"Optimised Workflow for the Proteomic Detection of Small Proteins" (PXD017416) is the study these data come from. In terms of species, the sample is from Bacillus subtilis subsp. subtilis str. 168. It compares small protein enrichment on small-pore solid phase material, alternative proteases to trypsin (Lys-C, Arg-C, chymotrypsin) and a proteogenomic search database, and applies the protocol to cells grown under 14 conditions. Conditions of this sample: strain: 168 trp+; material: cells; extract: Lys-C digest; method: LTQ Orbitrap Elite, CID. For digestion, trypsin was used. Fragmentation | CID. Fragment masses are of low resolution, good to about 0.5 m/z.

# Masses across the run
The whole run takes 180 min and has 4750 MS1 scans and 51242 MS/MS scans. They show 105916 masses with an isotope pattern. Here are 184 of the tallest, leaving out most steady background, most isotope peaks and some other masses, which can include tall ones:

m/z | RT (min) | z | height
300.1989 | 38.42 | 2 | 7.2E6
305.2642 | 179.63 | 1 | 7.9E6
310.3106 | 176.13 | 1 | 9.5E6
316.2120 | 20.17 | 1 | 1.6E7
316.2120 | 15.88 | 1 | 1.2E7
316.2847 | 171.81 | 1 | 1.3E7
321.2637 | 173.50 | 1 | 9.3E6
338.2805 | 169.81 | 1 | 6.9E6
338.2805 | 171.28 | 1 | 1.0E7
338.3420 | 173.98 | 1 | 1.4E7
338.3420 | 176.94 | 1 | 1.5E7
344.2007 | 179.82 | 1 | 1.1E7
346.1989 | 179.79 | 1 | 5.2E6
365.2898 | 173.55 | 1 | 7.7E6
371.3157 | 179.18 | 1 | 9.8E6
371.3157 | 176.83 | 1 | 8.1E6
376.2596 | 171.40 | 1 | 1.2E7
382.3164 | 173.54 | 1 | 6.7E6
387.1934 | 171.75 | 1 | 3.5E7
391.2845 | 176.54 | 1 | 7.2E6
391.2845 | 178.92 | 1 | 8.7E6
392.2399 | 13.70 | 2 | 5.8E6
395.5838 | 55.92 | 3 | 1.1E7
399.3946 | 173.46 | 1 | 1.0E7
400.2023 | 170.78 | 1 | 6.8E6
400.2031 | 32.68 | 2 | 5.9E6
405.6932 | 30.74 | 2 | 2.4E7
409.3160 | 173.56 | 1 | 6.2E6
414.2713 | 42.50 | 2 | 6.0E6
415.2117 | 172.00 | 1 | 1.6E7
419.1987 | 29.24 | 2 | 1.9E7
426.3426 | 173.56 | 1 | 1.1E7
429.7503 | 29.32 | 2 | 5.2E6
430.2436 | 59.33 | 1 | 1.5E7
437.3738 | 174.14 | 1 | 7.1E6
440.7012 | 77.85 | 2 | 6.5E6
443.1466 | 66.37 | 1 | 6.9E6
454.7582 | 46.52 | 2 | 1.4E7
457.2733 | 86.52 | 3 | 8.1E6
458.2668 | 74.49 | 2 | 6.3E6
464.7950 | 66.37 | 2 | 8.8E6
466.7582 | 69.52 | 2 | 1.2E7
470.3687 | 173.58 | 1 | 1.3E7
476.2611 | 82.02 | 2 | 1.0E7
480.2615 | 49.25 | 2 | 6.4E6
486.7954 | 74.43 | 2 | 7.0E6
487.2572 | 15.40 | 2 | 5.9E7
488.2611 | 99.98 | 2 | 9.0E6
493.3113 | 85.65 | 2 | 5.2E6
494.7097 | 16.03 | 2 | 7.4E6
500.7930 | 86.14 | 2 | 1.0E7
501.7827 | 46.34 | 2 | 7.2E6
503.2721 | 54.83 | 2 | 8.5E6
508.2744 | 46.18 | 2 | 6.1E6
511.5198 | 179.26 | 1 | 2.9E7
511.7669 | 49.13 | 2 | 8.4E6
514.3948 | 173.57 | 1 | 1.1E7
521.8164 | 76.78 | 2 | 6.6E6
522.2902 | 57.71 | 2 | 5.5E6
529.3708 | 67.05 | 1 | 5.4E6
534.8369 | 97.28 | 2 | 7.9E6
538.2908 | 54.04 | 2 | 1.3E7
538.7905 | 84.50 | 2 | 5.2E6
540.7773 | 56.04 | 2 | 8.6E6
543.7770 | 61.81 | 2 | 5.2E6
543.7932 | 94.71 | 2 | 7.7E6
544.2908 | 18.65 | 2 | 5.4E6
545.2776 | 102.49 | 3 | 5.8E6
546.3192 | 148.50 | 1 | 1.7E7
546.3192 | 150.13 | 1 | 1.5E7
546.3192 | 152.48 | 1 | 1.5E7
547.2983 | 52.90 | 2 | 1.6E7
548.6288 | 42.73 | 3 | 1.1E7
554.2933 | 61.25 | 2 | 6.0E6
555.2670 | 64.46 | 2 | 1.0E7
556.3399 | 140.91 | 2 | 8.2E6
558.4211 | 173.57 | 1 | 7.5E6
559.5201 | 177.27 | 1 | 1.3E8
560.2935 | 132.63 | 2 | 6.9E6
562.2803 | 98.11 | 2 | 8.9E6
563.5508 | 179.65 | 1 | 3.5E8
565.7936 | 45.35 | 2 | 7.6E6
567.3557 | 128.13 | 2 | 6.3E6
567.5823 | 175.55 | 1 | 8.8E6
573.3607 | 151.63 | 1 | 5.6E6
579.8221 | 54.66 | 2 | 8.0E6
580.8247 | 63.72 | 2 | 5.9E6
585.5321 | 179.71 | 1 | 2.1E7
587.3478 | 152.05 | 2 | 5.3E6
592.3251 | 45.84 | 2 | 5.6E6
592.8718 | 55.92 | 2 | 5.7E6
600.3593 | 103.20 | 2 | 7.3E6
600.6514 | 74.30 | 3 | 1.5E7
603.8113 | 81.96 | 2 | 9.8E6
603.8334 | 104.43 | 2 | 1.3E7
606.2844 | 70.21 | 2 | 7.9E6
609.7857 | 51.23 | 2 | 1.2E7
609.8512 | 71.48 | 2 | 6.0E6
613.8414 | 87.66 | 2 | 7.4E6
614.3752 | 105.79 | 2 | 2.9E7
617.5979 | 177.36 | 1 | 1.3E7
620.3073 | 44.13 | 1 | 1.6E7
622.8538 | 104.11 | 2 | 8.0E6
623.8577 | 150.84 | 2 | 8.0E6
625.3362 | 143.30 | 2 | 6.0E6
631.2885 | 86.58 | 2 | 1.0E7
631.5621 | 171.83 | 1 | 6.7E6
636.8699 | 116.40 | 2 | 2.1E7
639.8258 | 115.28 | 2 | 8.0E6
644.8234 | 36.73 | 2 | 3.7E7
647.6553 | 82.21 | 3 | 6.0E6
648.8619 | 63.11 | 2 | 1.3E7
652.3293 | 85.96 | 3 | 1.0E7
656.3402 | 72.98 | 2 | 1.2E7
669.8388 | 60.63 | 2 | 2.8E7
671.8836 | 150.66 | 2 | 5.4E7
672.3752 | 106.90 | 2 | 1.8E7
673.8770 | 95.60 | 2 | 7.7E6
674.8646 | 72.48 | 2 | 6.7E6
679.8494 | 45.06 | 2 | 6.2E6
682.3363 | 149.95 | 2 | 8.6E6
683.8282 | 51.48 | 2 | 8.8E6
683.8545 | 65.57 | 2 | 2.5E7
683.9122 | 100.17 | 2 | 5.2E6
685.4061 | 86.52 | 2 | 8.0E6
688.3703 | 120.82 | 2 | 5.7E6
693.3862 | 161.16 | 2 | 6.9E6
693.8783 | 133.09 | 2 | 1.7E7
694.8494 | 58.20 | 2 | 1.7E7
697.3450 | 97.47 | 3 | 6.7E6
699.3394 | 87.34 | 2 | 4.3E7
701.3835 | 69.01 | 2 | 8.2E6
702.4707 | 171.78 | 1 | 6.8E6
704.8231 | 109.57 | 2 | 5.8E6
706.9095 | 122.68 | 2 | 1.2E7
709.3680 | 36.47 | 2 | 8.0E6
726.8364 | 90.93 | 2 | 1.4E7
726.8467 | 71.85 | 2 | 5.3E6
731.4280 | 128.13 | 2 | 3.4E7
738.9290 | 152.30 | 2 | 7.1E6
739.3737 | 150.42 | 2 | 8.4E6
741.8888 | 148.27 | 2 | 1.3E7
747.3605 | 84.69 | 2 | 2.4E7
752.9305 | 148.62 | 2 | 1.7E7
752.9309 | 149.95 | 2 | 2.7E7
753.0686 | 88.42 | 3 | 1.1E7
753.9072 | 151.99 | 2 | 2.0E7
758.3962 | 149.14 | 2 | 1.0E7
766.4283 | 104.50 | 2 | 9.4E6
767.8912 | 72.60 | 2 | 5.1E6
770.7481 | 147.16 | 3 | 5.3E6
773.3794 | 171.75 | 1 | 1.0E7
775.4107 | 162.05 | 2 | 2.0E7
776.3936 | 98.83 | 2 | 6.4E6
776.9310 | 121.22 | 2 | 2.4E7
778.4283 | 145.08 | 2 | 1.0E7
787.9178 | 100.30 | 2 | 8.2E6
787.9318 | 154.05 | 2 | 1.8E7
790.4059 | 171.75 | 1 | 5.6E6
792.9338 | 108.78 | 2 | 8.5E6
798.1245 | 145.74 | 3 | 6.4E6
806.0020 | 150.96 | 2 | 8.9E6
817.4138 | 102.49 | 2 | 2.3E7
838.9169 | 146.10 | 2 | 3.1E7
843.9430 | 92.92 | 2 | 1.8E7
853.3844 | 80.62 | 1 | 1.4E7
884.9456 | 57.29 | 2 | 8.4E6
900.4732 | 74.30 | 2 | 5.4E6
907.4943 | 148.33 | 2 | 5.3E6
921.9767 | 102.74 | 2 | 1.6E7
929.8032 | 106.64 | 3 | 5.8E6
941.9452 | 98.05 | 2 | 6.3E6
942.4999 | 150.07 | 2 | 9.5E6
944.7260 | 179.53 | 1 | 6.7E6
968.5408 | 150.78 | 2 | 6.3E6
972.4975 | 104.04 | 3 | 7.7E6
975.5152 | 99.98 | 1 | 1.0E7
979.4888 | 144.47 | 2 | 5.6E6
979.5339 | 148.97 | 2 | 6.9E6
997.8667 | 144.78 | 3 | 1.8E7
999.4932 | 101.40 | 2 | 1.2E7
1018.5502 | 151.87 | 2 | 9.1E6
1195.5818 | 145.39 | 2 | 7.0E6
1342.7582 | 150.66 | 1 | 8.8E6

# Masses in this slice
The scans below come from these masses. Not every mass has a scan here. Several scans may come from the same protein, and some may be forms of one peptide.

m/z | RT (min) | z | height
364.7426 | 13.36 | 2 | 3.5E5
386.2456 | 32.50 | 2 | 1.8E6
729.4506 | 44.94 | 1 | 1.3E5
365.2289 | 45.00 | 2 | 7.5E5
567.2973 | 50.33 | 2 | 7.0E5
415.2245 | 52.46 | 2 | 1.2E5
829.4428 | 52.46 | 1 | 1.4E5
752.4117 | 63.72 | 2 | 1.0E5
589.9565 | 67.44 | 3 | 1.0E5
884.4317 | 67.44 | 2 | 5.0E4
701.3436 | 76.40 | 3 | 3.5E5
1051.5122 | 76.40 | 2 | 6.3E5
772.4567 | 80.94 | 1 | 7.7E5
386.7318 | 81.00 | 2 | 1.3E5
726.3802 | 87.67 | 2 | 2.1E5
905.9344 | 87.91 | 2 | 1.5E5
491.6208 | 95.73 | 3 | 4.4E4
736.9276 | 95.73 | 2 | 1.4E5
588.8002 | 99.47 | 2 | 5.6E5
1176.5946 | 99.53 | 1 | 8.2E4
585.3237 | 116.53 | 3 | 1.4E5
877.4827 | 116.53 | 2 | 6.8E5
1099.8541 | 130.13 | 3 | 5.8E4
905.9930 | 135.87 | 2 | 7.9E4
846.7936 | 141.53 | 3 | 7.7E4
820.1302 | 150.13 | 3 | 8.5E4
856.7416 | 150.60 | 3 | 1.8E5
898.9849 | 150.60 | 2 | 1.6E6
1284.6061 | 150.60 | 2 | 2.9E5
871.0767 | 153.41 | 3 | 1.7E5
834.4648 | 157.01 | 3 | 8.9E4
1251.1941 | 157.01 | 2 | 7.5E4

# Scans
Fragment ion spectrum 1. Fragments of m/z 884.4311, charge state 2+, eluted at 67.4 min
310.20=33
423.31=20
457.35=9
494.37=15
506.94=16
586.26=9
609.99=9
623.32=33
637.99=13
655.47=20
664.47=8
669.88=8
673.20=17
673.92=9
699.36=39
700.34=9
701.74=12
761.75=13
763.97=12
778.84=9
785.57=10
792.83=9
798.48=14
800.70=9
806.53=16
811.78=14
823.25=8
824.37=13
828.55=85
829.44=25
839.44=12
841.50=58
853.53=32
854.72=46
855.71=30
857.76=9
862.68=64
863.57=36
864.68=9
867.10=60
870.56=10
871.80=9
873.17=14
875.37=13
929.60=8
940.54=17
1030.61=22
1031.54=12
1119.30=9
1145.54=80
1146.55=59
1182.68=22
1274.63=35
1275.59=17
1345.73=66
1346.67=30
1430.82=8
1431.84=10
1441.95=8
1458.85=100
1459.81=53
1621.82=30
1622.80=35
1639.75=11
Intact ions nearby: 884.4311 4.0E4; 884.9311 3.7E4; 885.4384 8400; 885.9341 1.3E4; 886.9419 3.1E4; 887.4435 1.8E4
Fragment annotation: y2 +YK (310.20); y3 +L (423.31); y4 +A (494.37); y5 +E (623.32); y7 +TD (839.44); y8 +T (940.54); y10 +IE (1182.68); y13^2 +WNE (806.53); b3 +RWN (457.35); b4 +E (586.26); b5 +I (699.36); b6 +E (828.55); b7 +T (929.60); b8 +T (1030.61); b9 +D (1145.54); b10 +E (1274.63); b10^2 (637.99); b11 +A (1345.73); b12 +L (1458.85); b13 +Y (1621.82); precursor-H2O^2 (875.37); b5 M+1 (700.34); b6 M+1 (829.44); b8 M+1 (1031.54); b9 M+1 (1146.55); b10 M+1 (1275.59); b11 M+1 (1346.67); b12 M+1 (1459.81); b13 M+1 (1622.80)
Putative peptide: RWNEIETTDEALYK (99%)

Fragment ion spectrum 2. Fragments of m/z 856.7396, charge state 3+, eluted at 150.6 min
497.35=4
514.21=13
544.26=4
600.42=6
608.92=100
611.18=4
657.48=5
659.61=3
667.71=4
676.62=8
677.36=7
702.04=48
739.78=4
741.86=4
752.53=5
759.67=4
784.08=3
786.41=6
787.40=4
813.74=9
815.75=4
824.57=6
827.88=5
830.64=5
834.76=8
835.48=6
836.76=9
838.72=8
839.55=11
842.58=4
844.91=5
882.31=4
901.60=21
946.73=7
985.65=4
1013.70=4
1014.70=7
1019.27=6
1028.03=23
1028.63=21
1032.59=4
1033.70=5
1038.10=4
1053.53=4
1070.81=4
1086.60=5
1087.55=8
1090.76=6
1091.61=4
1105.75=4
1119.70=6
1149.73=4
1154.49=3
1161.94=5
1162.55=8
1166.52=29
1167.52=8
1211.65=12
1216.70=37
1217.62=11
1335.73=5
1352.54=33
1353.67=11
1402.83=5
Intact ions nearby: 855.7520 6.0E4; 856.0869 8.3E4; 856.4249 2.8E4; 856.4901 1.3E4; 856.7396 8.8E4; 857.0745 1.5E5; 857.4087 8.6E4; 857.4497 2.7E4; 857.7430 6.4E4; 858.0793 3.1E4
Fragment annotation: y6 (657.48); y7 +E (786.41); y8 +D (901.60); y9 +M (1032.59); y10 +S (1119.70); y11 +P (1216.70); y11^2 (608.92); y12 +W (1402.83); y12^2 (702.04); y17^2 (1028.03); b5 (514.21); b6 +Y (677.36); b9 +FND (1053.53); b10 +I (1166.52); b11 +W (1352.54); b14^2 +PSM (834.76); b21^2 (1211.65); b10 M+1 (1167.52); y11 M+1 (1217.62); b11 M+1 (1353.67)
Putative peptide: DGQNVYFNDIWPSMDEINALVK (99%)

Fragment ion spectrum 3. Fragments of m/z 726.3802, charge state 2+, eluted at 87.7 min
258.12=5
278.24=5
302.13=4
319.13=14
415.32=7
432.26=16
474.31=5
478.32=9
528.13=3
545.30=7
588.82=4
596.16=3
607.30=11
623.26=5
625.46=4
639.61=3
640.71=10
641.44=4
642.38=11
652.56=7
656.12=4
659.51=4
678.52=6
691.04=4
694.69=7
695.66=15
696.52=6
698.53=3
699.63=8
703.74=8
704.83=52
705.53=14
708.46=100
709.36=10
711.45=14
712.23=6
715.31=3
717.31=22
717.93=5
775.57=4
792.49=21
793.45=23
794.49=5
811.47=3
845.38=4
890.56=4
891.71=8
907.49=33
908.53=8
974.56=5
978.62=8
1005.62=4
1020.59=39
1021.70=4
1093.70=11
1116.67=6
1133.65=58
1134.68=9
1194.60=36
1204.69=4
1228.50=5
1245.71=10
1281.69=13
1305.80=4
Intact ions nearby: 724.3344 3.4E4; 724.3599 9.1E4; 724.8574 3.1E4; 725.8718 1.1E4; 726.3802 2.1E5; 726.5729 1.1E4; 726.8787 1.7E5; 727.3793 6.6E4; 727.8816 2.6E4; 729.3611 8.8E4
Fragment annotation: y2 +MK (278.24); y4 +TV (478.32); y5 +E (607.30); y7 +GE (793.45); y8 +N (907.49); y9 +L (1020.59); y10 +L (1133.65); b2 +FK[+43.0058] (319.13); b3 +L (432.26); b4 +L (545.30); b5 +N (659.51); b7 +GE (845.38); b8 +E (974.56); b11 +TVM (1305.80); y10-NH3 (1116.67); b2-NH3 (302.13); b3-NH3 (415.32); b5-H2O (641.44); b5-NH3 (642.38); b6-H2O (698.53); precursor-H2O^2 (717.31); y7 M+1 (794.49); y8 M+1 (908.53); y9 M+1 (1021.70); y10 M+1 (1134.68)
Putative peptide: FK[+43.0058]LLNGEETVMK (75%); or [+43.0058]-FKLLNGEETVMK (10%)
The fragments leave the site open.

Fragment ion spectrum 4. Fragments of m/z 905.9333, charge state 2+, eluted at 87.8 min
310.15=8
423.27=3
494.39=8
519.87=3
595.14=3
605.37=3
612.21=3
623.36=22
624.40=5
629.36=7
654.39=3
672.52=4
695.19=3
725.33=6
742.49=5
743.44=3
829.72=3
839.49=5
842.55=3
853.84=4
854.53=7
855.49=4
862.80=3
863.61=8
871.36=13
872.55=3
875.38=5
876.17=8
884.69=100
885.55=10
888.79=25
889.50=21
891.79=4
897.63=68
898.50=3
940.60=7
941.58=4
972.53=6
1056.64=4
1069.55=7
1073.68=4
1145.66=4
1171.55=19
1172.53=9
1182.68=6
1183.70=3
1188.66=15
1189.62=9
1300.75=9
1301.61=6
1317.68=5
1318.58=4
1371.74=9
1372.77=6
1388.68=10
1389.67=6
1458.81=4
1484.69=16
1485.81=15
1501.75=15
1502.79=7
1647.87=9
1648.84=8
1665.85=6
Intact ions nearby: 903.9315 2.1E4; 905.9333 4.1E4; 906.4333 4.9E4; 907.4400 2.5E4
Relative to scan 1, the neutral mass is about 43.00 Da heavier. Shared peaks include that scan's y2, y3, y4, y5, y7, y8 and y10. Shifted by that mass: that scan's b4 to 629.36, b5 to 742.49, b6 to 871.36, b7 to 972.53, b8 to 1073.68.
Fragment annotation: y2 +YK (310.15); y3 +L (423.27); y4 +A (494.39); y5 +E (623.36); y7 +TD (839.49); y8 +T (940.60); y9 +E (1069.55); y10 +I (1182.68); b4 (629.36); b5 +I (742.49); b6 +E (871.36); b7 +T (972.53); b8 +T (1073.68); b9 +D (1188.66); b10 +E (1317.68); b11 +A (1388.68); b12 +L (1501.75); y5-H2O (605.37); b4-NH3 (612.21); b5-NH3 (725.33); b6-NH3 (854.53); b8-NH3 (1056.64); b9-NH3 (1171.55); b10-NH3 (1300.75); b11-NH3 (1371.74); b12-NH3 (1484.69); b13-NH3 (1647.87); y5 M+1 (624.40); b6-NH3 M+1 (855.49); b6 M+1 (872.55); y8 M+1 (941.58); b9-NH3 M+1 (1172.53); y10 M+1 (1183.70); b9 M+1 (1189.62); b10-NH3 M+1 (1301.61); b10 M+1 (1318.58); b11-NH3 M+1 (1372.77); b11 M+1 (1389.67); b12-NH3 M+1 (1485.81); b12 M+1 (1502.79); b13-NH3 M+1 (1648.84)
Putative peptide: [+43.0058]-RWNEIETTDEALYK (85%)

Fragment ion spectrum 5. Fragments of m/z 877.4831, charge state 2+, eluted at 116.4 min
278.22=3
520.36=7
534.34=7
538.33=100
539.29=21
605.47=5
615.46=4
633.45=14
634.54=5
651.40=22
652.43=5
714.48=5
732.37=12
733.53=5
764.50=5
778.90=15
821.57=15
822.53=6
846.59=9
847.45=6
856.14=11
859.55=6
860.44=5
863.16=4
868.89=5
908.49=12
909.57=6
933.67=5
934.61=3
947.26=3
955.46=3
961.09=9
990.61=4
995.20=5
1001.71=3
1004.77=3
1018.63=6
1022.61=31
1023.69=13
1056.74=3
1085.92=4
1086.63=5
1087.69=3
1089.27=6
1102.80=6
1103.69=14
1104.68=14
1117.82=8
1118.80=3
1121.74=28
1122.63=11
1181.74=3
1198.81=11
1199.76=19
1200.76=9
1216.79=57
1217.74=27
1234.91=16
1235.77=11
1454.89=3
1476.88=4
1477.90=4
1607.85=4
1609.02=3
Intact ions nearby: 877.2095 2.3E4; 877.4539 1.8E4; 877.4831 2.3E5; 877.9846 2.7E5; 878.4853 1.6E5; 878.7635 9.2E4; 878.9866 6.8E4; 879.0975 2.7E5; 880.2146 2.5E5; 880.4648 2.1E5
Fragment annotation: y2 +MK (278.22); y4 +PY (538.33); y5 +L (651.40); y6 +L (764.50); y7 +G (821.57); y8 +S (908.49); y9 +N (1022.61); y10 +V (1121.74); y11 +L (1234.91); y13 +GY (1454.89); y14^2 +T (778.90); b6 (633.45); b7 +V (732.37); b8 +N (846.59); b9 +S (933.67); b10 +G (990.61); b11 +L (1103.69); b12 +L (1216.79); b14 +PY (1476.88); b15 +M (1607.85); b6-H2O (615.46); b7-H2O (714.48); b11-NH3 (1086.63); b12-H2O (1198.81); b12-NH3 (1199.76); a6 (605.47); y4 M+1 (539.29); b6 M+1 (634.54); y5 M+1 (652.43); b7 M+1 (733.53); y7 M+1 (822.53); y8 M+1 (909.57); b9 M+1 (934.61); y9 M+1 (1023.69); b11-NH3 M+1 (1087.69); y10 M+1 (1122.63); b12-NH3 M+1 (1200.76); y11 M+1 (1235.77); b14 M+1 (1477.90); b15 M+1 (1609.02)
Putative peptide: VVTGYLVNSGLLPYMK (99%)

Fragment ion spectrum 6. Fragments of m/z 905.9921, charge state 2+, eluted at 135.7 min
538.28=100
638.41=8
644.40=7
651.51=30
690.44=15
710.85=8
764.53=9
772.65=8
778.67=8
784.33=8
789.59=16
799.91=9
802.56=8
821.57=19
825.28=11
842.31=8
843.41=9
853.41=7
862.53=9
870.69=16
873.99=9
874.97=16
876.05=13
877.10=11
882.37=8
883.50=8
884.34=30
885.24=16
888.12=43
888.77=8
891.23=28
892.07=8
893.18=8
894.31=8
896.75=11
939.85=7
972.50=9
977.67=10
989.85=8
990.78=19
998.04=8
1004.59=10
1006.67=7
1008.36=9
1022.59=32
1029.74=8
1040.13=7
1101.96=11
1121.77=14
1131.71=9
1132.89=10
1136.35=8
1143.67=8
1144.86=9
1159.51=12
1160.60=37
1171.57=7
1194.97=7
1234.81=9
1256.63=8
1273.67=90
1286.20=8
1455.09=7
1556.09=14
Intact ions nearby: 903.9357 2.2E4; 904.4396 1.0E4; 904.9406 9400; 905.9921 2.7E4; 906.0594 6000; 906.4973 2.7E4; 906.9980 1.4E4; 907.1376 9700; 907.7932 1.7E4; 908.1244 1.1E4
Against scan 5, the neutral mass is about 57.02 Da heavier. The peaks in common include that scan's y5, y6, y7, y9, y10, y11, y13 and y14^2. Moved by the same mass: that scan's b6 to 690.44, b7 to 789.59, b9 to 990.78, b11 to 1160.60, b12 to 1273.67.
Fragment annotation: y4 (538.28); y5 +L (651.51); y6 +L (764.53); y7 +G (821.57); y9 +NS (1022.59); y10 +V (1121.77); y11 +L (1234.81); y13 +GY (1455.09); y14 +T (1556.09); y14^2 (778.67); b6 (690.44); b7 +V (789.59); b9 +NS (990.78); b11 +GL (1160.60); b12 +L (1273.67); y9-H2O (1004.59); b9-H2O (972.50); b10-H2O (1029.74); b11-NH3 (1143.67)
Putative peptide: [+57.0215]-VVTGYLVNSGLLPYMK (75%)

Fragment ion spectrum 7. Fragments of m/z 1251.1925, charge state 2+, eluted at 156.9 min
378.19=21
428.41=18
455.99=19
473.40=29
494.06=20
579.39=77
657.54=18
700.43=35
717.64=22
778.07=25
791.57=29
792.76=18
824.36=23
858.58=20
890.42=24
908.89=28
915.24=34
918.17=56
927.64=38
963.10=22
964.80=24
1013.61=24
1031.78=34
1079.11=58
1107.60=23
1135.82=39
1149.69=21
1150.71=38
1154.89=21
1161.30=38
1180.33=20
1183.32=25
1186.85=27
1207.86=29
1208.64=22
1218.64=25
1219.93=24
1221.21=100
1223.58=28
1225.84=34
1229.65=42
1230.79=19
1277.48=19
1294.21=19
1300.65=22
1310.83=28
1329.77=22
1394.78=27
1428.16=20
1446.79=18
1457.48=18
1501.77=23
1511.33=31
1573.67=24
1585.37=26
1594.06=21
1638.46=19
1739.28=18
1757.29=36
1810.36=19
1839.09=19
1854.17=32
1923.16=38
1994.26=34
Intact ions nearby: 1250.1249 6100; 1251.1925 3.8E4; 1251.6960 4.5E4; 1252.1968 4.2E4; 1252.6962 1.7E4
Fragment annotation: no ion series assigned
Putative peptide: no peptide assigned

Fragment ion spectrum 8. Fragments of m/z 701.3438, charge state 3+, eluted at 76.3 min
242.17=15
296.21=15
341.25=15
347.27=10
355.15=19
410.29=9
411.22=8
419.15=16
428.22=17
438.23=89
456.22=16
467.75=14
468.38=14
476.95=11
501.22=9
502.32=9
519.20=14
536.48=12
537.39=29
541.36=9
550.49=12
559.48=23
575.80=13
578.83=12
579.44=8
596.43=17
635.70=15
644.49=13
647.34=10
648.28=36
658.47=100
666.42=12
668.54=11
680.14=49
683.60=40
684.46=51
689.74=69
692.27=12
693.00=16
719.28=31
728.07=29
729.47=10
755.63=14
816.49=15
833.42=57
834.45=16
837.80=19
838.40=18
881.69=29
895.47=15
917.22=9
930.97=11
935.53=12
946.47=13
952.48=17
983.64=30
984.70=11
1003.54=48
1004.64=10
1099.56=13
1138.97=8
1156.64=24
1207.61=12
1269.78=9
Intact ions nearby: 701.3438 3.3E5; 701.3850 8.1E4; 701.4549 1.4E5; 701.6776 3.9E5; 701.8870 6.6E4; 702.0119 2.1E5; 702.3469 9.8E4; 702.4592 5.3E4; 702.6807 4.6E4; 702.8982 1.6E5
Fragment annotation: y4 (519.20); y5 +E (648.28); y6 +A (719.28); y7 +N (833.42); y8 +L (946.47); y9 +G (1003.54); y10^2 +F (575.80); y11 +G (1207.61); y12^2 +Q (668.54); y16^2 (837.80); y17^2 +S (881.69); y18^2 +V (930.97); b2 +QL (242.17); b3 +V (341.25); b4 +S (428.22); b6 +PA (596.43); b9 +GNQ (895.47); b10 +G (952.48); b10^2 (476.95); b11 +F (1099.56); b11^2 (550.49); b12 +G (1156.64); b12^2 (578.83); b13 +L (1269.78); b13^2 (635.70); b15^2 +NA (728.07); y4-H2O (501.22); b4-H2O (410.29); b10-H2O^2 (467.75); b11-H2O^2 (541.36); b14-H2O^2 (683.60); y7 M+1 (834.45); y9 M+1 (1004.64)
Putative peptide: QLVSPAGNQGFGLNAEEENK (99%)

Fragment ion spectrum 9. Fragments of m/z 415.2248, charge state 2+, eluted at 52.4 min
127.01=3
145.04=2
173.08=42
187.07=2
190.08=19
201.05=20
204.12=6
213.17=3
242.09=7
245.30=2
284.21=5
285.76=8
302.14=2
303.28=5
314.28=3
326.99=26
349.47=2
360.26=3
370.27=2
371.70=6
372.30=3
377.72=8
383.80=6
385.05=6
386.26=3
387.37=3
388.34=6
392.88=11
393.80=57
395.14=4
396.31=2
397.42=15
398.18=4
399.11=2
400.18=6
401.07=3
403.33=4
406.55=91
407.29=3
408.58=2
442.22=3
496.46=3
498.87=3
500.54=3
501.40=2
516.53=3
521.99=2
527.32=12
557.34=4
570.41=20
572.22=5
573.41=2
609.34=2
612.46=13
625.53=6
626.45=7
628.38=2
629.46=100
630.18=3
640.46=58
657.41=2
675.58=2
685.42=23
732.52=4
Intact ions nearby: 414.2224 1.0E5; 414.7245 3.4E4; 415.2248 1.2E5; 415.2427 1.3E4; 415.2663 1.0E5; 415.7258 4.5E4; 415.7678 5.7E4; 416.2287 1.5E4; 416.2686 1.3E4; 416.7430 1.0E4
Fragment annotation: y2 +GK (204.12); y3 +V (303.28); y4 +G (360.26); y6 +PI (570.41); y6^2 (285.76); y7 +D (685.42); b1 +[+43.0058]-T (145.04); b5 (527.32); b6 +V (626.45); b2-H2O (242.09); precursor-H2O^2 (406.55)
Putative peptide: [+43.0058]-TDPIGVGK (90%)

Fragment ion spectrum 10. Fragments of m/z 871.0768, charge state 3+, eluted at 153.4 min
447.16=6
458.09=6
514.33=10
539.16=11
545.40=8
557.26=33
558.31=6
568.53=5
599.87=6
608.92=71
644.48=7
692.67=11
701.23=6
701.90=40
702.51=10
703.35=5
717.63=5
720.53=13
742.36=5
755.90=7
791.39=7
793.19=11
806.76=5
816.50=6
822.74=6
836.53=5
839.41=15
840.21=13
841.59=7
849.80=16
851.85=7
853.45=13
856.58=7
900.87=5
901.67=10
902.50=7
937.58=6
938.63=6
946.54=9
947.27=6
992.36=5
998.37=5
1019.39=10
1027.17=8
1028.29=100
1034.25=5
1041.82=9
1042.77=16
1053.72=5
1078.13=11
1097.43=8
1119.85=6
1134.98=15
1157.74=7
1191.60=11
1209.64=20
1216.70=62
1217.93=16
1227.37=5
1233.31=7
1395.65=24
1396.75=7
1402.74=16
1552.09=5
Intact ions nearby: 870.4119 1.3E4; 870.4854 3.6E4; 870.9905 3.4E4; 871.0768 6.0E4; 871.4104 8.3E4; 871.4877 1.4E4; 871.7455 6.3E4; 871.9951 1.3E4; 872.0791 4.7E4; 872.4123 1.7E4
Fragment annotation: y8 (901.67); y11 +PSM (1216.70); y11^2 (608.92); y12 +W (1402.74); y12^2 (701.90); y16^2 (946.54); y17^2 +Y (1028.29); y19^2 +NV (1134.98); y21^2 +GQ (1227.37); b4 (458.09); b5 +V (557.26); b10 (1209.64); b11 +W (1395.65); b21^2 (1233.31); y11-H2O^2 (599.87); y16-H2O^2 (937.58); b10-H2O (1191.60); a7 (839.41); b5 M+1 (558.31); y8 M+1 (902.50); b11 M+1 (1396.75)
Putative peptide: [+43.0058]-DGQNVYFNDIWPSMDEINALVK (35%)

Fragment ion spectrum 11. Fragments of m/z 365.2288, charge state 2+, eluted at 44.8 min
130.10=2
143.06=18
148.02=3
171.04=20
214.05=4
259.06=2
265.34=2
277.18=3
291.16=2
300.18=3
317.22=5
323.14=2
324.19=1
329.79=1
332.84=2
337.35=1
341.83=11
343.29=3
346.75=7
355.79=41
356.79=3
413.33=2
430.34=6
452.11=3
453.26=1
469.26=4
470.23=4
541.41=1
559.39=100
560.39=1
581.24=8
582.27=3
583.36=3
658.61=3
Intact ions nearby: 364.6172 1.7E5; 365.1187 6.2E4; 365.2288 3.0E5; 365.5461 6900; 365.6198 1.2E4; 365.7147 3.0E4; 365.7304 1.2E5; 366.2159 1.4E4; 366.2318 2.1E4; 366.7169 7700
Fragment annotation: y3 +GLK (317.22); y4 +L (430.34); y5 +E (559.39); b2 +AV (171.04); b6 (583.36); y1-NH3 (130.10); a2 (143.06); precursor-H2O^2 (355.79); y5 M+1 (560.39)
Putative peptide: AVELGLK (99%)

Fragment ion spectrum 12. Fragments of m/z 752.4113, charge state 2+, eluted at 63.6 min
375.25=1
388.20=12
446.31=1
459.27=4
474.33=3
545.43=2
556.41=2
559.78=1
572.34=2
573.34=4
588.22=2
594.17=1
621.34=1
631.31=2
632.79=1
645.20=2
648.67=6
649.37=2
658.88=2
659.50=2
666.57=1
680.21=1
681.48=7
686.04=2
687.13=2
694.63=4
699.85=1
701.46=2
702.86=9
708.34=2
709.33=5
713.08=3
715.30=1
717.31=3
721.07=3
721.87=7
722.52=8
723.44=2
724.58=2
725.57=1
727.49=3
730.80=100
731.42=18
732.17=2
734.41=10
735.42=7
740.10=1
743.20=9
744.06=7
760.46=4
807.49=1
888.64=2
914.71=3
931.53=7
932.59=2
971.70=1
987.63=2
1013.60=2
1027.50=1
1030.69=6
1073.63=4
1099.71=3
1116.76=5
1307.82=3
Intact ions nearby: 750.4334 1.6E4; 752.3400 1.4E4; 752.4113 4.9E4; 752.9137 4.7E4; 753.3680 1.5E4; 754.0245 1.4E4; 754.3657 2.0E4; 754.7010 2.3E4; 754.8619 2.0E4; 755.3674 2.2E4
Fragment annotation: y4 (388.20); y5 +A (459.27); y8 +TSL (760.46); y9 +K[+43.0058] (931.53); y10 +V (1030.69); y12 +NY (1307.82); y13^2 +P (702.86); b4 (474.33); b5 +V (573.34); b10 (1116.76); y10-NH3 (1013.60); b6-NH3 (727.49); b10-NH3 (1099.71); precursor-H2O^2 (743.20)
Putative peptide: VPNYVK[+43.0058]TSLAPGSK (90%)

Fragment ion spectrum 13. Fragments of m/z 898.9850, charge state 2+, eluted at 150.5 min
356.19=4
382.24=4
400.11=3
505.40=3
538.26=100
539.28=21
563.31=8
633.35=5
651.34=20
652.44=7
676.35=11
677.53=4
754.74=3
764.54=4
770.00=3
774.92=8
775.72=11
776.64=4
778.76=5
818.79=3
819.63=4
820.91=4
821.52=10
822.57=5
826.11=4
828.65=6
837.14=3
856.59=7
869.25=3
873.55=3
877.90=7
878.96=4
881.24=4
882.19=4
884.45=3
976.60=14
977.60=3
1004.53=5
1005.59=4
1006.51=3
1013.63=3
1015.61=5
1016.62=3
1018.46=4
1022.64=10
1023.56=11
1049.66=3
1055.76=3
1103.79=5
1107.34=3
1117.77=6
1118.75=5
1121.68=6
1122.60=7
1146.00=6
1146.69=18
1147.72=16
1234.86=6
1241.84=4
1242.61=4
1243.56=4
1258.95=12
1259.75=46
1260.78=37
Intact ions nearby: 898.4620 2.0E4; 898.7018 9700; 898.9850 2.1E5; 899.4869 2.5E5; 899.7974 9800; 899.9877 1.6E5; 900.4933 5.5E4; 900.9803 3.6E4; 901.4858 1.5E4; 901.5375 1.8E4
Compared with scan 5, this peptide measures about 43.00 Da heavier. The peaks in common include scan 5's y4, y5, y6, y7, y9, y10 and y11. Shifted by that mass: scan 5's b6 to 676.35, b9 to 976.60, b11 to 1146.69, b12 to 1259.75.
Fragment annotation: y4 (538.26); y5 +L (651.34); y6 +L (764.54); y7 +G (821.52); y9 +NS (1022.64); y10 +V (1121.68); y11 +L (1234.86); b5 (563.31); b6 +L (676.35); b9 +VNS (976.60); b11 +GL (1146.69); b12 +L (1259.75); y5-H2O (633.35); y9-H2O (1004.53); b4-H2O (382.24); b10-H2O (1015.61); b12-H2O (1241.84); y4 M+1 (539.28); y5 M+1 (652.44); b6 M+1 (677.53); y7 M+1 (822.57); b9 M+1 (977.60); b11 M+1 (1147.72); b12 M+1 (1260.78)
Putative peptide: [+43.0058]-VVTGYLVNSGLLPYMK (90%)

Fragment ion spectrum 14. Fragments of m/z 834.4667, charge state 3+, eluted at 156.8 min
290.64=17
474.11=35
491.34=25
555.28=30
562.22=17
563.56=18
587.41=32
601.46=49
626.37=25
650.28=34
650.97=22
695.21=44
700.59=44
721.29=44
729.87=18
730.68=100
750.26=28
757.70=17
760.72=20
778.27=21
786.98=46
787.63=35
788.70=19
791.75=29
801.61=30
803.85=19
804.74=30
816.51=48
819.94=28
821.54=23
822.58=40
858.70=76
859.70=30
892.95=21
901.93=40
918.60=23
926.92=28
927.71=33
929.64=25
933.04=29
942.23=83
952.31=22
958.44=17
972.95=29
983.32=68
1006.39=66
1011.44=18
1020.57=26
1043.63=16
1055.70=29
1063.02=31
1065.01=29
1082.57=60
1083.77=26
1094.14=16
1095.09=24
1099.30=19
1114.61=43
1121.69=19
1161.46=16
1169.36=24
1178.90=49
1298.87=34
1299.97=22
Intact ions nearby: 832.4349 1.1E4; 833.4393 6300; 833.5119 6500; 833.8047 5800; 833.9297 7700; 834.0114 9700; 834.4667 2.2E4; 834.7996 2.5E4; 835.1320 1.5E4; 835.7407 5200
Fragment annotation: y5 (601.46); y6 +V (700.59); y7 +T (801.61); y8 +G (858.70); y9 +A (929.64); y20^2 (1006.39); y21^2 +L (1063.02); b4 (491.34); b5 +A (562.22); b10 (1055.70); b13^2 +VAY (695.21); b14^2 +A (730.68); b15^2 +L (786.98); b16^2 +A (822.58); b18^2 +GT (901.93); b21^2 +VNI (1065.01); b22^2 +N (1121.69); b15-H2O^2 (778.27); b19-H2O^2 (942.23); b23-H2O^2 (1169.36); y8 M+1 (859.70)
Putative peptide: [+43.0058]-GNYLASPPLVVAYALAGTVNINLK (40%)

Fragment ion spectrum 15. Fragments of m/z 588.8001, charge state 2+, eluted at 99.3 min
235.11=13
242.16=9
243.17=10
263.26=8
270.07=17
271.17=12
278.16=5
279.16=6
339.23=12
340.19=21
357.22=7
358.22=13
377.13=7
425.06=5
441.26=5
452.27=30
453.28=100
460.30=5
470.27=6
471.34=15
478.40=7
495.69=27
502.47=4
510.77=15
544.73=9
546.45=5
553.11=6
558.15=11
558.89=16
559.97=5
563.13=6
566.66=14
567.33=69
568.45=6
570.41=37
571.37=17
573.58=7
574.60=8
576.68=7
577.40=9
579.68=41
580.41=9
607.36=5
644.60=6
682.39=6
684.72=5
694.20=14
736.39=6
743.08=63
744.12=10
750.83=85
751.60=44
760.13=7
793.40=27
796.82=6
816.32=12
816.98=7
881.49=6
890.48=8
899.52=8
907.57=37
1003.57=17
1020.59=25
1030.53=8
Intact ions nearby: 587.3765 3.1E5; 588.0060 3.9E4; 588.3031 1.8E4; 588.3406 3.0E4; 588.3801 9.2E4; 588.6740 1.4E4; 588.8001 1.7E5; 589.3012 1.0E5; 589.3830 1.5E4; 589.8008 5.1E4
Fragment annotation: y2 +MK (278.16); y3 +V (377.13); y4 +T (478.40); y5 +E (607.36); y6 +E (736.39); y7 +G (793.40); y8 +N (907.57); y9 +L (1020.59); y9^2 (510.77); b2 +[+43.0058]-LL (270.07); b4 +NG (441.26); b5 +E (570.41); b8 +ETV (899.52); b9 +M (1030.53); y4-H2O (460.30); y8-NH3 (890.48); y9-NH3 (1003.57); b6-NH3 (682.39); b8-H2O (881.49); a2 (242.16); precursor-H2O^2 (579.68); b5 M+1 (571.37)
Putative peptide: [+43.0058]-LLNGEETVMK (85%)

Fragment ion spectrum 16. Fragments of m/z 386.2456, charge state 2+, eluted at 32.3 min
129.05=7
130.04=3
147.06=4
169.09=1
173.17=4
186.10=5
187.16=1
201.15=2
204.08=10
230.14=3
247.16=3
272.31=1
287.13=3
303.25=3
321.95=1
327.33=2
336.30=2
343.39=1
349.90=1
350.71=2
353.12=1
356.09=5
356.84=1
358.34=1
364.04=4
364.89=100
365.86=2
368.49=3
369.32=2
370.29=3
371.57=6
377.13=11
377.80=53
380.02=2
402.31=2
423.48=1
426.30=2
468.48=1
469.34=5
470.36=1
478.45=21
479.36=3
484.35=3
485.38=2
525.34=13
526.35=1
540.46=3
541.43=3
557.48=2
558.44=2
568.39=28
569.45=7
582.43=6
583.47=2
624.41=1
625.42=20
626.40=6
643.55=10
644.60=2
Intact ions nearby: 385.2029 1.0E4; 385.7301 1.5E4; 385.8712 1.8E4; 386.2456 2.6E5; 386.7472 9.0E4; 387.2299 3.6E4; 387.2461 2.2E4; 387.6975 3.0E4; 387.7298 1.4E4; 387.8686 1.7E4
Fragment annotation: y1 +K (147.06); y2 +G (204.08); y3 +V (303.25); y6^2 +LRV (336.30); b3 +[+43.0058]-GLR (370.29); b4 +V (469.34); b5 +V (568.39); b6 +G (625.42); y1-H2O (129.05); precursor-H2O^2 (377.13); b4 M+1 (470.36); b5 M+1 (569.45); b6 M+1 (626.40)
Putative peptide: [+43.0058]-GLRVVGK (85%)

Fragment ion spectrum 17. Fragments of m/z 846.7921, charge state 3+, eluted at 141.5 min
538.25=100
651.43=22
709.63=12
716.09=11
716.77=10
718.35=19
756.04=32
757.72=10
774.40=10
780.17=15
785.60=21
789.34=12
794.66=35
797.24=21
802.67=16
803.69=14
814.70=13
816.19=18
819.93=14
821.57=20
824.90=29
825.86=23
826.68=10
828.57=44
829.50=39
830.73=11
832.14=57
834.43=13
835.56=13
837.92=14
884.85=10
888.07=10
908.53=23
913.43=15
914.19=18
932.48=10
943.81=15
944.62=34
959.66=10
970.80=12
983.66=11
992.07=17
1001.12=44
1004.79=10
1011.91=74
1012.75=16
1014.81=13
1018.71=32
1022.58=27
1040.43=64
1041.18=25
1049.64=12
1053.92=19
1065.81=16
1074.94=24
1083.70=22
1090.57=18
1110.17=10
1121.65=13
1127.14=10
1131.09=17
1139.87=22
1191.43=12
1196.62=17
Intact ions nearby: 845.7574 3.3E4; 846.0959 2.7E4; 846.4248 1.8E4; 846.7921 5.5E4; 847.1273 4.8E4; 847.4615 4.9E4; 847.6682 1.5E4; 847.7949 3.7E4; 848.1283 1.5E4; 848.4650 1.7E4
Fragment annotation: y4 (538.25); y5 +L (651.43); y7 +GL (821.57); y8 +S (908.53); y9 +N (1022.58); y10 +V (1121.65); b10 (983.66); b14^2 (709.63); b16^2 +VN (816.19); b18^2 +SG (888.07); b19^2 +L (944.62); b20^2 +L (1001.12); b21^2 +P (1049.64); b22^2 +Y (1131.09); b23^2 +M (1196.62)
Putative peptide: [+43.0058]-TSLAPGSKVVTGYLVNSGLLPYMK (45%); or TSLAPGSK[+43.0058]VVTGYLVNSGLLPYMK (35%)
The fragments leave the site open.

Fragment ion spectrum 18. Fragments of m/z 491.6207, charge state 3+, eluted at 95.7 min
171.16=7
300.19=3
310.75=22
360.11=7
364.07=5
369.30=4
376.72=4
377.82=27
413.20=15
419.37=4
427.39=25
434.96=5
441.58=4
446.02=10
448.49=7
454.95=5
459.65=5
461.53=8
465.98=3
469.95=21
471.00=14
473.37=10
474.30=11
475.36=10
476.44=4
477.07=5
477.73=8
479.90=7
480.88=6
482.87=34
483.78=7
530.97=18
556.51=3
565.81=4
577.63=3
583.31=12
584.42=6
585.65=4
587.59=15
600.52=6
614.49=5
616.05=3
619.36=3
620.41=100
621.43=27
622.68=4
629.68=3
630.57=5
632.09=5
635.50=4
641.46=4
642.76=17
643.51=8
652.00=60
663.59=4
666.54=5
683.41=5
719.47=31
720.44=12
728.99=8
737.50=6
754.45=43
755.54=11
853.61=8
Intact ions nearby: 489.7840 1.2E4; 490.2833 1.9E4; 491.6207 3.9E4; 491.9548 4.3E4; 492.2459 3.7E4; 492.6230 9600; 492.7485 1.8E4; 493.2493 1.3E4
Fragment annotation: y5 (620.41); y5^2 (310.75); y6 +V (719.47); y7^2 +K[+43.0058] (446.02); y9^2 +GL (530.97); y10^2 +L (587.59); y11^2 +E (652.00); b2 +AV (171.16); b3 +E (300.19); b4 +L (413.20); b6 +GL (583.31); b7 +K[+43.0058] (754.45); b7^2 (377.82); b8 +V (853.61); b8^2 (427.39); b11^2 +PNY (614.49); b6 M+1 (584.42); y5 M+1 (621.43); y6 M+1 (720.44); b7 M+1 (755.54)
Putative peptide: AVELGLK[+43.0058]VPNYVK (90%)

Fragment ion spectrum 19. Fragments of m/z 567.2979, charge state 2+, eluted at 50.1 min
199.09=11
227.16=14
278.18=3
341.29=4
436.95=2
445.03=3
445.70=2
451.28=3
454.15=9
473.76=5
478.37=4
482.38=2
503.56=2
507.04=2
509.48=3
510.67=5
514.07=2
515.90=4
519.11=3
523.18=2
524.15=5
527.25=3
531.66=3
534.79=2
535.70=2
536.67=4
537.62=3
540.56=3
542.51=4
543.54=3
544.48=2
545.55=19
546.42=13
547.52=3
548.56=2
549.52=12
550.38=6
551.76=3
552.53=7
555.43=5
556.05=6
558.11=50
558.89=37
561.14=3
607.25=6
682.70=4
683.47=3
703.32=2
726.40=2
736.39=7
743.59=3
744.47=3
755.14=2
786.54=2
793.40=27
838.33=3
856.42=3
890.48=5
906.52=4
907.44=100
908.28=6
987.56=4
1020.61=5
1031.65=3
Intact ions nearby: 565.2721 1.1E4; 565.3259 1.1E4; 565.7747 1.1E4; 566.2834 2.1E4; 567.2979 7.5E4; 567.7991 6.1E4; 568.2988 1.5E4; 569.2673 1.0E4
Compared with scan 15, the neutral mass is about 43.00 Da lighter. Shared peaks include scan 15's y2, y4, y5, y6, y7, y8 and y9. Moved by the same mass: scan 15's b2 to 227.16, b5 to 527.25, b8 to 856.42, b9 to 987.56.
Fragment annotation: y2 +MK (278.18); y4 +TV (478.37); y5 +E (607.25); y6 +E (736.39); y7 +G (793.40); y8 +N (907.44); y8^2 (454.15); y9 +L (1020.61); b2 +LL (227.16); b3 +N (341.29); b5 +GE (527.25); b8 +ETV (856.42); b9 +M (987.56); y8-NH3 (890.48); a2 (199.09); precursor-H2O^2 (558.11); y8 M+1 (908.28)
Putative peptide: LLNGEETVMK (99%)

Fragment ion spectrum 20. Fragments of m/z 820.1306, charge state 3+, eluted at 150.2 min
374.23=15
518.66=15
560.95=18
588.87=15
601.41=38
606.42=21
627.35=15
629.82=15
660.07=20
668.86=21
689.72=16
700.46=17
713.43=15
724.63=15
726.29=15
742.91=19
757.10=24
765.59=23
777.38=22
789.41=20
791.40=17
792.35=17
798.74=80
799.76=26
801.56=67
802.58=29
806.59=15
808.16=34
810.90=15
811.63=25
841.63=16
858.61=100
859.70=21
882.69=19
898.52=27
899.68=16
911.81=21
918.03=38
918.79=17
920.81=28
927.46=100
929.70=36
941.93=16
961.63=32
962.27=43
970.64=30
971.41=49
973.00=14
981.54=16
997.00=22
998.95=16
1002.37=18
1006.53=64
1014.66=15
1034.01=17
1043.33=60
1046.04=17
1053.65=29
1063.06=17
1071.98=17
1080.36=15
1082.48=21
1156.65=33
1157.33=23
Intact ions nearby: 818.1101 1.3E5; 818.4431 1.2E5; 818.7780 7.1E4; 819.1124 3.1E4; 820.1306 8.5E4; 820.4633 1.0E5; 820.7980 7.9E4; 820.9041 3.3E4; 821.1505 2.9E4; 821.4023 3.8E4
Fragment annotation: y3 +NLK (374.23); y5 +NI (601.41); y6 +V (700.46); y7 +T (801.56); y8 +G (858.61); y18^2 (927.46); y19^2 +S (970.64); y20^2 +A (1006.53); y21^2 +L (1063.06); b6 (606.42); b15^2 (765.59); b21^2 (1043.33); b23^2 +NL (1156.65); y9 or b19^2 (929.70); y7 M+1 (802.58); y8 M+1 (859.70)
Putative peptide: GNYLASPPLVVAYALAGTVNINLK (90%)

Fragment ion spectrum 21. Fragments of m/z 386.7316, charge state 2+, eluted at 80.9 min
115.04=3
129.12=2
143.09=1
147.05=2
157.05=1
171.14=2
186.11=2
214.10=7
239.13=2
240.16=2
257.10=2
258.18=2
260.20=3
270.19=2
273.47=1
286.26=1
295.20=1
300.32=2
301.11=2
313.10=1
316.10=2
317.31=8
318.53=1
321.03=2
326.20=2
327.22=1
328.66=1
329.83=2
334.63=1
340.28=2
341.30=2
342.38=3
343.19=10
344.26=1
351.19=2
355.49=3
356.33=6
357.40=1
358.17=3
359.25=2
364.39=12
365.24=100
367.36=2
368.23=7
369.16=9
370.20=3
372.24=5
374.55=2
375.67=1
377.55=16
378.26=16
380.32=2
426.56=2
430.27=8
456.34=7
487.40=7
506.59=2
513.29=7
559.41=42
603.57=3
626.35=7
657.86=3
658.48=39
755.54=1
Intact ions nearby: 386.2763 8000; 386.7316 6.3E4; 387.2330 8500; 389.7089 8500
Against scan 11, the neutral mass is about 43.01 Da heavier. Shared peaks include that scan's y3, y4 and y5. Moved by the same mass: scan 11's b2 to 214.10, b6 to 626.35.
Fragment annotation: y1 +K (147.05); y2 +L (260.20); y3 +G (317.31); y4 +L (430.27); y5 +E (559.41); y6 +V (658.48); b1 +[+43.0058]-A (115.04); b2 +V (214.10); b3 +E (343.19); b4 +L (456.34); b5 +G (513.29); b6 +L (626.35); a2 (186.11); precursor-H2O^2 (377.55)
Putative peptide: [+43.0058]-AVELGLK (85%)

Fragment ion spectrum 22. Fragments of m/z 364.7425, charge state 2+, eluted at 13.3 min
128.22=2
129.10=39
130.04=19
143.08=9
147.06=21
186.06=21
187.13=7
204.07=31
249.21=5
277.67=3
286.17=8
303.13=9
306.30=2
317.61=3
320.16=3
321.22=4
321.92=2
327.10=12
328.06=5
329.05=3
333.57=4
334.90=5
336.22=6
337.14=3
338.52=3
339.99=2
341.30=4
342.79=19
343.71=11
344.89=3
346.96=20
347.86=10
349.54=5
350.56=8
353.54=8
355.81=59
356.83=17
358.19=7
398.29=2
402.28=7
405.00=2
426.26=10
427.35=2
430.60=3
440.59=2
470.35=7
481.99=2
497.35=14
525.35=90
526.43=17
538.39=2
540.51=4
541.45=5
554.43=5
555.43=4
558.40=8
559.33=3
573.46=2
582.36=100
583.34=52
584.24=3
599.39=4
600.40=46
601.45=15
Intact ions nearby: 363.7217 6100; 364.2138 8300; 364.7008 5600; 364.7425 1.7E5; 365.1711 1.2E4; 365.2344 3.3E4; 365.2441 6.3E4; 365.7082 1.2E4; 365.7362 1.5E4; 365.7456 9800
Relative to scan 16, the neutral mass is about 43.01 Da lighter. Shared peaks include scan 16's y1, y2 and y3. Moved by the same mass: that scan's b3 to 327.10, b4 to 426.26, b5 to 525.35, b6 to 582.36.
Fragment annotation: y1 +K (147.06); y2 +G (204.07); y3 +V (303.13); y4 +V (402.28); y5 +R (558.40); b3 +GLR (327.10); b4 +V (426.26); b5 +V (525.35); b6 +G (582.36); y1-H2O (129.10); y2-H2O (186.06); y3-NH3 (286.17); a2 (143.08); a5 (497.35); precursor-H2O^2 (355.81); b4 M+1 (427.35); b5 M+1 (526.43); y5 M+1 (559.33)
Putative peptide: GLRVVGK (99%)

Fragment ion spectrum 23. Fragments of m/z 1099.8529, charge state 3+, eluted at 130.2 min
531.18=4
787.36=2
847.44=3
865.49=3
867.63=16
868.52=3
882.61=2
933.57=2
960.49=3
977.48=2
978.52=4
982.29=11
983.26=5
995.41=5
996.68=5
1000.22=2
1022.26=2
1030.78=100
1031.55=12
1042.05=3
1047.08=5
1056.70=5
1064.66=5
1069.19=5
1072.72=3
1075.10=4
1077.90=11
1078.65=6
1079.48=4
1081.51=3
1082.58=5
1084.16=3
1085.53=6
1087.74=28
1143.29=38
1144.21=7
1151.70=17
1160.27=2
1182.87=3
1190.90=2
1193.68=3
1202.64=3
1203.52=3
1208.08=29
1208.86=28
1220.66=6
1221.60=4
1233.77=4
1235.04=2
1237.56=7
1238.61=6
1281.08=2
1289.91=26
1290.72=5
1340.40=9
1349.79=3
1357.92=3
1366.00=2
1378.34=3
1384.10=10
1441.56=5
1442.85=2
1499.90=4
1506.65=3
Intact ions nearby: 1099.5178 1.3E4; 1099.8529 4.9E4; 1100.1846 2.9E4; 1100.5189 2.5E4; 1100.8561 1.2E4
Fragment annotation: y8 (867.63); y9 +E (996.68); y11 +SV (1182.87); y13 +EM (1442.85); y16^2 +FFE (933.57); y17^2 +P (982.29); y18^2 +P (1030.78); y19^2 +N (1087.74); y20^2 +Q (1151.70); y21^2 +I (1208.08); y22^2 +Y (1289.91); y23^2 +T (1340.40); y24^2 +S (1384.10); b4 (531.18); b8 (995.41); b10 +QN (1237.56); b8-H2O (977.48); y8 M+1 (868.52); b10 M+1 (1238.61)
Putative peptide: WDNDSTYIQNPPFFEEMSVEPGKVEPLK selected as M+1 (85%)

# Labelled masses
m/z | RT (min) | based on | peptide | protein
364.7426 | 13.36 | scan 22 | GLRVVGK | citB
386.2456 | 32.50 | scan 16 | [+43.0058]-GLRVVGK | citB
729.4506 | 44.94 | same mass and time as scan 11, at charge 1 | AVELGLK | citB
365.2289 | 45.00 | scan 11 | AVELGLK | citB
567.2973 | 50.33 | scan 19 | LLNGEETVMK | citB
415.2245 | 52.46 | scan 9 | [+43.0058]-TDPIGVGK | citB
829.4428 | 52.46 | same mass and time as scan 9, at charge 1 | [+43.0058]-TDPIGVGK | citB
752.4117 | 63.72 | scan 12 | VPNYVK[+43.0058]TSLAPGSK | citB
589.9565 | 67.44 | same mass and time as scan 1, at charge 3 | RWNEIETTDEALYK | citB
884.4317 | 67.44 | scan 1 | RWNEIETTDEALYK | citB
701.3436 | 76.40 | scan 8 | QLVSPAGNQGFGLNAEEENK | citB
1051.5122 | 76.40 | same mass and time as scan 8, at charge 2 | QLVSPAGNQGFGLNAEEENK | citB
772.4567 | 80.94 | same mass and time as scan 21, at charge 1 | [+43.0058]-AVELGLK | citB
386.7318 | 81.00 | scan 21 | [+43.0058]-AVELGLK | citB
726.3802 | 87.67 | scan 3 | FK[+43.0058]LLNGEETVMK (site uncertain) | citB
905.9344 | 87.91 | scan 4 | [+43.0058]-RWNEIETTDEALYK | citB
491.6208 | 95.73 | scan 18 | AVELGLK[+43.0058]VPNYVK | citB
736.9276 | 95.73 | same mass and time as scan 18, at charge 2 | AVELGLK[+43.0058]VPNYVK | citB
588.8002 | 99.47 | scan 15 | [+43.0058]-LLNGEETVMK | citB
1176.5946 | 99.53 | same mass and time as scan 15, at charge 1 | [+43.0058]-LLNGEETVMK | citB
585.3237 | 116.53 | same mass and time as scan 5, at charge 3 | VVTGYLVNSGLLPYMK | citB
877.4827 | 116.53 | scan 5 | VVTGYLVNSGLLPYMK | citB
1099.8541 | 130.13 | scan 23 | WDNDSTYIQNPPFFEEMSVEPGKVEPLK selected as M+1 | citB
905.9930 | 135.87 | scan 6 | [+57.0215]-VVTGYLVNSGLLPYMK (uncertain) | citB, if the peptide is right
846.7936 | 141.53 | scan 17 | [+43.0058]-TSLAPGSKVVTGYLVNSGLLPYMK (only a guess) | citB, if the peptide is right
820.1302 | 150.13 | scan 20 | GNYLASPPLVVAYALAGTVNINLK | citB
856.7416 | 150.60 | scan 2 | DGQNVYFNDIWPSMDEINALVK | citB
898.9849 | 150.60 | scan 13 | [+43.0058]-VVTGYLVNSGLLPYMK | citB
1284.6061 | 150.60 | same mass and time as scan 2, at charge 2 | DGQNVYFNDIWPSMDEINALVK | citB
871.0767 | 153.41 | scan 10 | [+43.0058]-DGQNVYFNDIWPSMDEINALVK (only a guess) | citB, if the peptide is right
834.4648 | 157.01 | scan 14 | [+43.0058]-GNYLASPPLVVAYALAGTVNINLK (only a guess) | citB, if the peptide is right
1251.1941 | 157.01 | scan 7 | unassigned | -

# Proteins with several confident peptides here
- Scans 1, 2, 3, 4, 5, 8, 9, 11, 12, 13, 15, 16, 18, 19, 20, 21, 22 and 23: 13 peptides of Aconitate hydratase A (citB, P09339). These scans cover residues 404-423, 427-438, 469-505, 561-614 and 635-683 of its 909 residues. Scans 6, 10, 14 and 17 may belong here too.